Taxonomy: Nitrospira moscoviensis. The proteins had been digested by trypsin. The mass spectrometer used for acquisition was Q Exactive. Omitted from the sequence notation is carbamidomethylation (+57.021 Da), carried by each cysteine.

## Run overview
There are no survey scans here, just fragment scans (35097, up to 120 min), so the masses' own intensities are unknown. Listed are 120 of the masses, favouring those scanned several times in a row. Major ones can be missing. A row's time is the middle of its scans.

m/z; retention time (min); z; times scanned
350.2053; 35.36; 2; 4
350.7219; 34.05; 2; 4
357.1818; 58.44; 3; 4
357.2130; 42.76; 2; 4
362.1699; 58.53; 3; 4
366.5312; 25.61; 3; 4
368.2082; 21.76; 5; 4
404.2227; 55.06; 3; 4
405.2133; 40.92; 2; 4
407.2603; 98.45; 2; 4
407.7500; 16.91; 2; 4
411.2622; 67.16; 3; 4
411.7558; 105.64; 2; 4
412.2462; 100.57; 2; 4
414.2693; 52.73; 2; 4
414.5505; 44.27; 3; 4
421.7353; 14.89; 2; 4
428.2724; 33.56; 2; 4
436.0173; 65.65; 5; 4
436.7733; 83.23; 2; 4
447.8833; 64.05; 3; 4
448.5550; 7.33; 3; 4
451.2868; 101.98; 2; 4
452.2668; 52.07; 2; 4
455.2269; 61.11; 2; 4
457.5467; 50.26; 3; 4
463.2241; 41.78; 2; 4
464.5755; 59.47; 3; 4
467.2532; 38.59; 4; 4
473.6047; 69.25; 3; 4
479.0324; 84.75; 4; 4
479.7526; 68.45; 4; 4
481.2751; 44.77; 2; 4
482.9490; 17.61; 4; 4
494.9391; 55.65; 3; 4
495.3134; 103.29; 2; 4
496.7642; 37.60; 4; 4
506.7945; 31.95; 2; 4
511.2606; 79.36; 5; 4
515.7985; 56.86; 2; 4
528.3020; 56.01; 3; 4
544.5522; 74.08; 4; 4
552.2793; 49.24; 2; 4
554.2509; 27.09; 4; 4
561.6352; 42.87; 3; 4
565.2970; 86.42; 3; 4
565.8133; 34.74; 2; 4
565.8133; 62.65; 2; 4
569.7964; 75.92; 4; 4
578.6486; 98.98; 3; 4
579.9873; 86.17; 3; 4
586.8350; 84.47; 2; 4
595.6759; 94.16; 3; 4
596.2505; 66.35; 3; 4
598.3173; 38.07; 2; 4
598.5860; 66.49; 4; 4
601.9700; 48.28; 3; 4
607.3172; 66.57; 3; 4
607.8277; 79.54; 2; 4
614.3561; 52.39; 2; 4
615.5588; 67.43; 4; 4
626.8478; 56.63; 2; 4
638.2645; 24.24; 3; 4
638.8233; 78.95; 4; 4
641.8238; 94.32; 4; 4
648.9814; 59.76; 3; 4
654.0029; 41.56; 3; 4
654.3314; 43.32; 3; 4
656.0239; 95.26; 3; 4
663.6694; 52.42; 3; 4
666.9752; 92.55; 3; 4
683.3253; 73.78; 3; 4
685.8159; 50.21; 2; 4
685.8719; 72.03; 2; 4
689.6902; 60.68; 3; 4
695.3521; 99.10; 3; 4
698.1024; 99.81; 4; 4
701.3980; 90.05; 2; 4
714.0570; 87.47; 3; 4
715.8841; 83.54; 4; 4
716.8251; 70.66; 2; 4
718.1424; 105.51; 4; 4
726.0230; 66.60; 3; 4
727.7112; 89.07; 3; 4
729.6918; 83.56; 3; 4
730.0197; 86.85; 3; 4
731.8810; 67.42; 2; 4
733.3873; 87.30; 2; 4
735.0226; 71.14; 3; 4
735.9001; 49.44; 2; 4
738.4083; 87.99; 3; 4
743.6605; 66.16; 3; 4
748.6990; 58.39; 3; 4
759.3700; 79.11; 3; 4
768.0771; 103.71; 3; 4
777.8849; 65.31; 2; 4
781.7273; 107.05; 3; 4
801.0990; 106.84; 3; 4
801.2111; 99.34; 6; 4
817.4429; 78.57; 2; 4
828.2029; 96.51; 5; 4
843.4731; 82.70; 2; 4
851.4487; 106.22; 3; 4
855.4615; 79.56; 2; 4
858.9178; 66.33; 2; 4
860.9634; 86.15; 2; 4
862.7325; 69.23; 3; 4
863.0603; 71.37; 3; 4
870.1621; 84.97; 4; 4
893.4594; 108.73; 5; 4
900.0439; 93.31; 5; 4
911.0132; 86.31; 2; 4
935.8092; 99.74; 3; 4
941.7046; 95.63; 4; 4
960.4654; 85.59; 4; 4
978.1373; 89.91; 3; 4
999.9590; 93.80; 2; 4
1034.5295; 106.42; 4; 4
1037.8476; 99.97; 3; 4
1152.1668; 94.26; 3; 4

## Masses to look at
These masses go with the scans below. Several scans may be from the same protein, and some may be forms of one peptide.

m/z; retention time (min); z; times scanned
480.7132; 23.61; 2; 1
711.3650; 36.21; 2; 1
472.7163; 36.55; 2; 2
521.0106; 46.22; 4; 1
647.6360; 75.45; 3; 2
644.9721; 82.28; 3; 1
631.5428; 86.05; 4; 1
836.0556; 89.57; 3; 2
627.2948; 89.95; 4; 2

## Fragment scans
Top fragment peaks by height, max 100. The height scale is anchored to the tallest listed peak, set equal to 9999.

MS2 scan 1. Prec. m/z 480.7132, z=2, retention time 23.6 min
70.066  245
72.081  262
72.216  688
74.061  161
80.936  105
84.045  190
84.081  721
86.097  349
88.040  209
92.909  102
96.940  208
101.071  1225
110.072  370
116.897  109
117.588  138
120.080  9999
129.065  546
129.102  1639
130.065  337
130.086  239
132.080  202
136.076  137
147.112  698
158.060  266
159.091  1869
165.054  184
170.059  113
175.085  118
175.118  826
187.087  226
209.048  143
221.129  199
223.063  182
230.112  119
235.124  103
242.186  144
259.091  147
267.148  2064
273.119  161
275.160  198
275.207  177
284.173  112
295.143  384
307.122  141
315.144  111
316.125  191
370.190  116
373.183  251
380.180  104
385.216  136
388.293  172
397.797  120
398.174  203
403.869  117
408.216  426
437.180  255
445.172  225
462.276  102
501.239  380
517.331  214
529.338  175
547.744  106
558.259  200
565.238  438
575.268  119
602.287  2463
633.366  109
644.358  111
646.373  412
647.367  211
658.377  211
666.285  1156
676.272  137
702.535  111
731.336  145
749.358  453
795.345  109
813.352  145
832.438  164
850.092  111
Peak assignments: 175.118: y1 +R; 437.180: y3 +M[+15.9949]D; 565.238: y4 +Q; 666.285: y5 +T; 813.352: y6 +F; 295.143: b2 +FF; 273.119: y2-17; 373.183: y3-64; 501.239: y4-64; 602.287: y5-64; 749.358: y6-64; 795.345: y6-18; 398.174: y6-18^2; 267.148: a2; 230.112: int. TQ; 74.061: T immonium; 84.045: Q-17 immonium; 88.040: D immonium; 101.071: Q immonium; 120.080: F immonium
ID: FFTQM[+15.9949]DR (very strong, 99%)
From: Putative octaheme cytochrome c (NITMOv2_1281, A0A0K2GA08)
Further peaks fit a co-eluting peptide: GAWEELKK/2 at m/z 480.76, with 129.065: b2; 147.112: y1; 275.207: y2; 315.144: b3; 388.293: y3; 517.331: y4; 646.373: y5

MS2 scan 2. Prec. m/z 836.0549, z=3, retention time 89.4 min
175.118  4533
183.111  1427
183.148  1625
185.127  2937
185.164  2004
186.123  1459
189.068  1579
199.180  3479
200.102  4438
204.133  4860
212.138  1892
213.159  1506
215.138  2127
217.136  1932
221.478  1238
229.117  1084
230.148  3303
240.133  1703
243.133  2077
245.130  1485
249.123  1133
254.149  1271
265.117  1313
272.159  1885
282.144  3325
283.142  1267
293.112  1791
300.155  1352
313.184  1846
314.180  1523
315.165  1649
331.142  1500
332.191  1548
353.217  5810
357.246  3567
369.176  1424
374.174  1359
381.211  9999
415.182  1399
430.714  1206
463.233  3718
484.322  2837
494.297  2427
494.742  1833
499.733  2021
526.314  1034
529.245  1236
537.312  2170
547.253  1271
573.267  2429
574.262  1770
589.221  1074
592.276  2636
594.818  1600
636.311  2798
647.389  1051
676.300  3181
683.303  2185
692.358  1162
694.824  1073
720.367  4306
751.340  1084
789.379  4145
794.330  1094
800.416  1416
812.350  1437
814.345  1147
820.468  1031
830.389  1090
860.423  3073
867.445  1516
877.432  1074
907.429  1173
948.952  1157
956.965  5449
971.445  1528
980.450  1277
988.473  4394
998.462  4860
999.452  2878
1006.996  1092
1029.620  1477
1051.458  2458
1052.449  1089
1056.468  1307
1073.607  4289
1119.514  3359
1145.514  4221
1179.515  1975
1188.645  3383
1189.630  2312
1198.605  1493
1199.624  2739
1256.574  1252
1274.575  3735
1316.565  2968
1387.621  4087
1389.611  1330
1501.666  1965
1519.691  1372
Peak assignments: 204.133: y2 +GK; 332.191: y3 +Q; 463.233: y4 +M; 592.276: y5 +E; 720.367: y6 +K; 998.462: y8 +YD; 499.733: y8^2; 1145.514: y9 +F; 573.267: y9^2; 1274.575: y10 +E; 980.450: y16^2; 189.068: b2 +GM; 547.253: b5 +TKE; 676.300: b6 +E; 789.379: b7 +I; 860.423: b8 +A; 430.714: b8^2; 988.473: b9 +Q; 494.742: b9^2; 1119.514: b10 +M; 186.123: y2-18; 314.180: y3-18; 315.165: y3-17; 574.262: y5-18; 1256.574: y10-18; 1501.666: y12-17; 751.340: y12-17^2; 907.429: y15-17^2; 529.245: b5-18; 971.445: b9-17; 948.952: b16-18^2; 830.389: precursor-17^3; 313.184: int. IAQ; 331.142: int. AQM; 374.174: int. MLE
ID: GMTKEEIAQMLEFYDKEMQGK (very strong, 99%)
From: Putative octaheme cytochrome c (NITMOv2_1281, A0A0K2GA08)

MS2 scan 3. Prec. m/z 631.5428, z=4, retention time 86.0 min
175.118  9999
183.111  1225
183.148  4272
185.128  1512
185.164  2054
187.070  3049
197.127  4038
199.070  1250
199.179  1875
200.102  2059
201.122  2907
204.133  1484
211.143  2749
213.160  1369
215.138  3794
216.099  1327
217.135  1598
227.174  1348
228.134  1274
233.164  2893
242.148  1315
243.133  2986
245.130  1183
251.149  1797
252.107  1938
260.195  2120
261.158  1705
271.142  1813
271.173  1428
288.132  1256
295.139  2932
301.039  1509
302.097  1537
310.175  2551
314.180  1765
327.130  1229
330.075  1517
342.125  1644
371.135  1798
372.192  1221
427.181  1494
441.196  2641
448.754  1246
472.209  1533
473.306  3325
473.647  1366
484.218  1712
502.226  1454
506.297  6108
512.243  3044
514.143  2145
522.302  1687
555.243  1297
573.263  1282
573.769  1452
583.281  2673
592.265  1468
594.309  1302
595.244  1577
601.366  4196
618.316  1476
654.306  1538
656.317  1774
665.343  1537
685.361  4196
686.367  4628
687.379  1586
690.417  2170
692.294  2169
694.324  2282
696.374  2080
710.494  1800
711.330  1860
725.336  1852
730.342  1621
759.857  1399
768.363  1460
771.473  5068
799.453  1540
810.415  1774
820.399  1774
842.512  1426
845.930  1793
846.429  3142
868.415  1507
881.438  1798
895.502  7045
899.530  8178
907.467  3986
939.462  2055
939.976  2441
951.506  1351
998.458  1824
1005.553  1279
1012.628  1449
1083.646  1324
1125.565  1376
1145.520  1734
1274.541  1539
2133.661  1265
Peak assignments: 204.133: y2 +GK; 592.265: y5 +EMQ; 998.458: y8 +YDK; 1145.520: y9 +F; 573.263: y9^2; 1274.541: y10 +E; 694.324: y11^2 +L; 759.857: y12^2 +M; 692.294: b6; 314.180: y3-18; 288.132: y5-17^2; 573.769: y9^2 13C
ID: GM[+15.9949]TKEEIAQMLEFYDKEMQGK isolated at M+1 (weak, 40%)
From: Putative octaheme cytochrome c (NITMOv2_1281, A0A0K2GA08), if the peptide is right

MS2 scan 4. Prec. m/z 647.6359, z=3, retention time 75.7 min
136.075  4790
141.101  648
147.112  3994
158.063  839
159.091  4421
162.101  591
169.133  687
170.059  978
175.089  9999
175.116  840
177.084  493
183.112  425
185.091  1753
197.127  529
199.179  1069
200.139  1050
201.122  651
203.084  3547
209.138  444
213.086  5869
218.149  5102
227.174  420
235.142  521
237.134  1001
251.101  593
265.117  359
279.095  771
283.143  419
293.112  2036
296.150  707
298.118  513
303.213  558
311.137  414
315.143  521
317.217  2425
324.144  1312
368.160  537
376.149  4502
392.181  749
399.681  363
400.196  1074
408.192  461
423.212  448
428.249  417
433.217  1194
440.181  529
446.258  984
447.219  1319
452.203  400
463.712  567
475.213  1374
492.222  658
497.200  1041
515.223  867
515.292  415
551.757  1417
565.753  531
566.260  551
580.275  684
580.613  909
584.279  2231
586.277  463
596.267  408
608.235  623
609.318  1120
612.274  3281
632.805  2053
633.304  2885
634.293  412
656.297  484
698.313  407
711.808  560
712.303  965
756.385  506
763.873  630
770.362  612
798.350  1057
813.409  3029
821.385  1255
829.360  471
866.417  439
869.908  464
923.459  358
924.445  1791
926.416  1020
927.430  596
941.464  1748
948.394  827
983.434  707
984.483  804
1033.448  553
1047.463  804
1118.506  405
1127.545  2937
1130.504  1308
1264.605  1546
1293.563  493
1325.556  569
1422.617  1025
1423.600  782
Peak assignments: 147.112: y1 +K; 218.149: y2 +A; 317.217: y3 +V; 446.258: y4 +E; 609.318: y5 +Y; 756.385: y6 +F; 813.409: y7 +G; 941.464: y8 +Q; 1127.545: y9 +W; 1264.605: y10 +H; 632.805: y10^2; 763.873: y12^2 +YV; 821.385: y13^2 +D; 869.908: y14^2 +P; 580.275: y14^3; 203.084: b2 +MA; 200.139: y2-18; 201.122: y2-17; 428.249: y4-18; 923.459: y8-18; 924.445: y8-17; 175.089: a2; 185.091: int. PD-28; 209.138: int. VH-28; 213.086: int. PD; 237.134: int. VH; 251.101: int. DY-28; 265.117: int. YE-28; 279.095: int. DY; 283.143: int. FY-28; 293.112: int. YE; 296.150: int. HW-28; 311.137: int. FY; 315.143: int. WQ; 324.144: int. HW; 368.160: int. GFY; 376.149: int. PDY; 392.181: int. YEV; 400.196: int. YVH; 423.212: int. VHW; 440.181: int. FYE; 452.203: int. HWQ; 475.213: int. PDYV; 497.200: int. GFYE; 515.223: int. DYVH; 586.277: int. YVHW; 612.274: int. PDYVH; 798.350: int. PDYVHW; 136.075: Y immonium; 159.091: W immonium; 580.613: y14^3 13C; 633.304: y10^2 13C
ID: MAPDYVHWQGFYEVAK (very strong, 99%)
From: Putative octaheme cytochrome c (NITMOv2_1281, A0A0K2GA08)

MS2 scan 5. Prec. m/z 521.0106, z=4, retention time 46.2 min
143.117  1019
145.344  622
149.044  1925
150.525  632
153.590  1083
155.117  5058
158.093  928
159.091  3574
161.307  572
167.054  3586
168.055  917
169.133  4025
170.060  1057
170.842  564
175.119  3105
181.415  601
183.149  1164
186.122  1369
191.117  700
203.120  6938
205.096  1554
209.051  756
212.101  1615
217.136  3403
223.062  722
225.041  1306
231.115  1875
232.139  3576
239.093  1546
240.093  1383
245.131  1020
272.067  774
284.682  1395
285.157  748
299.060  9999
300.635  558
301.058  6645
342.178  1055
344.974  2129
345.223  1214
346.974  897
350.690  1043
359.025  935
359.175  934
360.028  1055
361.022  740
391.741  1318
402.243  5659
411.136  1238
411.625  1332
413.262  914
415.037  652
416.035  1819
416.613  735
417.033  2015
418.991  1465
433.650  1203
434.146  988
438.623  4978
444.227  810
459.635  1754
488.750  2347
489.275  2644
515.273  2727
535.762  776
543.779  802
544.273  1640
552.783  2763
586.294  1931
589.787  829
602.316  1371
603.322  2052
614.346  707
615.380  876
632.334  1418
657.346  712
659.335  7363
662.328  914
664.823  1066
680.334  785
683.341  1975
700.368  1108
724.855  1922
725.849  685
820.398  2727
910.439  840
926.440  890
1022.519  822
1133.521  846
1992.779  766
Peak assignments: 175.119: y1 +R; 232.139: y2 +G; 345.223: y3 +I; 402.243: y4 +G; 489.275: y5 +S; 603.322: y6 +N; 700.368: y7 +P; 350.690: y7^2; 586.294: y11^2; 231.115: b2 +VM; 910.439: b8; 158.093: y1-17; 683.341: y7-17; 342.178: y7-17^2; 203.120: a2; 159.091: W immonium
ID: VMEN[+0.9840]GKLHPSTWPNSGIGR (strong, 90%)
From: Putative octaheme cytochrome c (NITMOv2_1281, A0A0K2GA08)

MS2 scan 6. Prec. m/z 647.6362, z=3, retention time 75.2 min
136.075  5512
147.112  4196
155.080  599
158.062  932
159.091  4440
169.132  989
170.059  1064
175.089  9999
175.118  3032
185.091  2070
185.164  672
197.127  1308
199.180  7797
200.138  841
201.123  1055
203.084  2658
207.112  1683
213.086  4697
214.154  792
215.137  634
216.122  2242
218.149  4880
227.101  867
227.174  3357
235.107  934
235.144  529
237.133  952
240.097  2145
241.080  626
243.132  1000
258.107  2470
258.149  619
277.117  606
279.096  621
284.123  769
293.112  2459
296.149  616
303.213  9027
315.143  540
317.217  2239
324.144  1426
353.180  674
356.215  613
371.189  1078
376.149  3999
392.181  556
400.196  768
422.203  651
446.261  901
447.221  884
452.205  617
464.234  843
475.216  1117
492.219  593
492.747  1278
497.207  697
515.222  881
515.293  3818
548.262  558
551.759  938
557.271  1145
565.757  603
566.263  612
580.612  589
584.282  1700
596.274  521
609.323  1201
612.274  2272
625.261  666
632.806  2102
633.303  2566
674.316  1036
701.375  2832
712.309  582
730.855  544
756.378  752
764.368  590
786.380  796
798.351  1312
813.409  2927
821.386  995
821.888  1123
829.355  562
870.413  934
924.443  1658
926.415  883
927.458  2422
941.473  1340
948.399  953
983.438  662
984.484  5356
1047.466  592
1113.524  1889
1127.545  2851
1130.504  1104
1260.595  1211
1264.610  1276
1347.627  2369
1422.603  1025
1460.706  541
Same precursor as scan 4 and at about the same time. Recurring here: that scan's y4, y5, y7, y8, y9, y10, y10^2 and y13^2.
Peak assignments: 147.112: y1 +K; 218.149: y2 +A; 317.217: y3 +V; 446.261: y4 +E; 609.323: y5 +Y; 813.409: y7 +GF; 941.473: y8 +Q; 1127.545: y9 +W; 1264.610: y10 +H; 632.806: y10^2; 821.386: y13^2 +DYV; 203.084: b2 +MA; 200.138: y2-18; 201.123: y2-17; 924.443: y8-17; 175.089: a2; 284.123: int. APD; 376.149: int. PDY; 392.181: int. YEV; 400.196: int. YVH; 452.205: int. HWQ; 475.216: int. PDYV; 515.222: int. DYVH; 612.274: int. PDYVH; 798.351: int. PDYVHW; 136.075: Y immonium; 159.091: W immonium; 633.303: y10^2 13C; 821.888: y13^2 13C
ID: MAPDYVHWQGFYEVAK (very strong, 99%)
From: Putative octaheme cytochrome c (NITMOv2_1281, A0A0K2GA08)

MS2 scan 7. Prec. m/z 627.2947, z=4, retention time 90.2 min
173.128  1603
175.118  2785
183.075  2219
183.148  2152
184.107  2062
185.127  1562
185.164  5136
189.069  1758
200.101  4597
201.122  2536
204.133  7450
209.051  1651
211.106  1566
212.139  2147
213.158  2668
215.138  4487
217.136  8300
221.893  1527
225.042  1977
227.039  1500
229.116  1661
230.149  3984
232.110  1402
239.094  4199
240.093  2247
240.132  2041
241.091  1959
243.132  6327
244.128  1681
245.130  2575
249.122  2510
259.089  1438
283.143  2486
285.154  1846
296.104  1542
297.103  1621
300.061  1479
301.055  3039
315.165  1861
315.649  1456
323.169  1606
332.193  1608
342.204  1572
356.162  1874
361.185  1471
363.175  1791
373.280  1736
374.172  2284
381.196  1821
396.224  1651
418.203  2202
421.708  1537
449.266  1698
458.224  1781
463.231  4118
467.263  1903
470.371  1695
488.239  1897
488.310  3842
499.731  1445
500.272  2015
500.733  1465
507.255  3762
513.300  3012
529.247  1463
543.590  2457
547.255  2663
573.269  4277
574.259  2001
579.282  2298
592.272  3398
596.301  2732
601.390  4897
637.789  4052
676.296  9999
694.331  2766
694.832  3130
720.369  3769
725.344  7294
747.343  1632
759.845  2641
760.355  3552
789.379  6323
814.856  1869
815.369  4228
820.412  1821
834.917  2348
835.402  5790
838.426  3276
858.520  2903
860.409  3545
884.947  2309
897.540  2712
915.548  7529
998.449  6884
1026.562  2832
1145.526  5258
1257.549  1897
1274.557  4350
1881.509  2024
Same neutral mass as scan 2, at another charge. Recurring here: that scan's y4, y5, y6, y8, y8^2, y9, y9^2 and y10.
Peak assignments: 204.133: y2 +GK; 332.193: y3 +Q; 463.231: y4 +M; 592.272: y5 +E; 720.369: y6 +K; 835.402: y7 +D; 418.203: y7^2; 998.449: y8 +Y; 499.731: y8^2; 1145.526: y9 +F; 573.269: y9^2; 1274.557: y10 +E; 637.789: y10^2; 694.331: y11^2 +L; 759.845: y12^2 +M; 189.069: b2 +GM; 547.255: b5 +TKE; 676.296: b6 +E; 789.379: b7 +I; 860.409: b8 +A; 315.165: y3-17; 574.259: y5-18; 1257.549: y10-17; 815.369: y13-17^2; 529.247: b5-18; 421.708: b8-18^2; 356.162: int. MLE-18; 374.172: int. MLE; 500.272: int. KEEI; 694.832: y11^2 13C
ID: GMTKEEIAQMLEFYDKEMQGK (very strong, 99%)
From: Putative octaheme cytochrome c (NITMOv2_1281, A0A0K2GA08)

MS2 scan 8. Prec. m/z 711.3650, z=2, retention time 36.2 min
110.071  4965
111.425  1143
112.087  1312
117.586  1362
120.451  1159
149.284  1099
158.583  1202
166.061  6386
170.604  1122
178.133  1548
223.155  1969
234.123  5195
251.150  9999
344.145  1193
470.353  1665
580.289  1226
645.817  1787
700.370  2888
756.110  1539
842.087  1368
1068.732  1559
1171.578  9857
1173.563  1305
Peak assignments: 700.370: y7; 1171.578: y11; 251.150: b2 +LH; 645.817: y12-18^2; 1173.563: b11-17; 223.155: a2; 110.071: H immonium; 112.087: R-17 immonium
ID: LHPSTWPNSGIGR (weak, 60%)
From: Putative octaheme cytochrome c (NITMOv2_1281, A0A0K2GA08), if the peptide is right

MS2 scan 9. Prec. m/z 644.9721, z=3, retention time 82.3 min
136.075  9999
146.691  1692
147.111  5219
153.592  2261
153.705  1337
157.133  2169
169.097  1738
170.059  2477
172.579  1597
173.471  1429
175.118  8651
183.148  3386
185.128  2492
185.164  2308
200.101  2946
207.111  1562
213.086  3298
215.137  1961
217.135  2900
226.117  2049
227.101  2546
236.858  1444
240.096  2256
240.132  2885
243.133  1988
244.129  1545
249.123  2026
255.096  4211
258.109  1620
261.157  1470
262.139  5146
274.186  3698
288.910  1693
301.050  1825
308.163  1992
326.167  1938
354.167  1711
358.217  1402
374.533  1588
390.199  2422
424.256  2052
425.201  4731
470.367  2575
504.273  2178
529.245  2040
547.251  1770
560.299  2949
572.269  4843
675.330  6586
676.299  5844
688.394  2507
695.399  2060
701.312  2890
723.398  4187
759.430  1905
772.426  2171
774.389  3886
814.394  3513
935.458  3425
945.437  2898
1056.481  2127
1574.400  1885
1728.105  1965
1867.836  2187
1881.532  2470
Compared with scan 2, the neutral mass is about 573.25 Da lighter. The peaks in common include that scan's b5 and b6. Shifted by that mass: scan 2's y9 to 572.269 (y4 here), y10 to 701.312 (y5 here).
Peak assignments: 147.111: y1 +K; 262.139: y2 +D; 425.201: y3 +Y; 572.269: y4 +F; 701.312: y5 +E; 814.394: y6 +L; 945.437: y7 +M; 547.251: b5; 676.299: b6 +E; 244.129: y2-18; 529.245: b5-18; 390.199: int. LEF; 136.075: Y immonium
ID: GMTKEEIAQMLEFYDK (very strong, 99%)
From: Putative octaheme cytochrome c (NITMOv2_1281, A0A0K2GA08)

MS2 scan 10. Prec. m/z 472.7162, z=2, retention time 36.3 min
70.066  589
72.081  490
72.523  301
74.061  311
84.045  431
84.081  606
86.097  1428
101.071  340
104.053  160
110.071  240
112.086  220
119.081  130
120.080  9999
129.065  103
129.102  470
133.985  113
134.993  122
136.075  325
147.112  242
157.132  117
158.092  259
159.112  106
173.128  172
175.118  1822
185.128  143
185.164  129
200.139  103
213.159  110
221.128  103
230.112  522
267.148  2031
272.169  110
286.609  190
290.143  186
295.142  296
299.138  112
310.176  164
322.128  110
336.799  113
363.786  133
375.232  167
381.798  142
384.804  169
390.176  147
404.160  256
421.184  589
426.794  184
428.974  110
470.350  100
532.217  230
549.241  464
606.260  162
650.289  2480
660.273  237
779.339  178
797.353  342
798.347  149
Relative to scan 1, the neutral mass is about 15.99 Da lighter. Shared peaks include scan 1's b2 and y1. Shifted by that mass: scan 1's y3 to 421.184, y4 to 549.241, y5 to 650.289, y6 to 797.353.
Peak assignments: 175.118: y1 +R; 290.143: y2 +D; 421.184: y3 +M; 549.241: y4 +Q; 650.289: y5 +T; 797.353: y6 +F; 295.142: b2 +FF; 158.092: y1-17; 404.160: y3-17; 532.217: y4-17; 779.339: y6-18; 390.176: y6-18^2; 267.148: a2; 230.112: int. TQ; 74.061: T immonium; 84.045: Q-17 immonium; 101.071: Q immonium; 104.053: M immonium; 112.086: R-17 immonium; 120.080: F immonium
ID: FFTQMDR (very strong, 99%)
From: Putative octaheme cytochrome c (NITMOv2_1281, A0A0K2GA08)

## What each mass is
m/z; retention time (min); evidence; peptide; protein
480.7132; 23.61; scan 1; FFTQM[+15.9949]DR; Putative octaheme cytochrome c (A0A0K2GA08)
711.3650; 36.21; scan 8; LHPSTWPNSGIGR (uncertain); Putative octaheme cytochrome c (A0A0K2GA08), if the peptide is right
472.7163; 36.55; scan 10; FFTQMDR; Putative octaheme cytochrome c (A0A0K2GA08)
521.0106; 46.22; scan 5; VMEN[+0.9840]GKLHPSTWPNSGIGR; Putative octaheme cytochrome c (A0A0K2GA08)
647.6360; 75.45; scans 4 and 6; MAPDYVHWQGFYEVAK; Putative octaheme cytochrome c (A0A0K2GA08)
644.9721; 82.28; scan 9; GMTKEEIAQMLEFYDK; Putative octaheme cytochrome c (A0A0K2GA08)
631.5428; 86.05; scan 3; GM[+15.9949]TKEEIAQMLEFYDKEMQGK isolated at M+1 (only a guess); Putative octaheme cytochrome c (A0A0K2GA08), if the peptide is right
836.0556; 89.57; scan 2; GMTKEEIAQMLEFYDKEMQGK; Putative octaheme cytochrome c (A0A0K2GA08)
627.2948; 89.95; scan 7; GMTKEEIAQMLEFYDKEMQGK; Putative octaheme cytochrome c (A0A0K2GA08)

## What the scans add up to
- Scans 1, 2, 4, 5, 6, 7, 9 and 10: 5 peptides of Putative octaheme cytochrome c (NITMOv2_1281, A0A0K2GA08). These scans cover residues 181-199, 339-345, 402-417 and 450-470 of its 474 residues. Scans 3 and 8 may belong here too.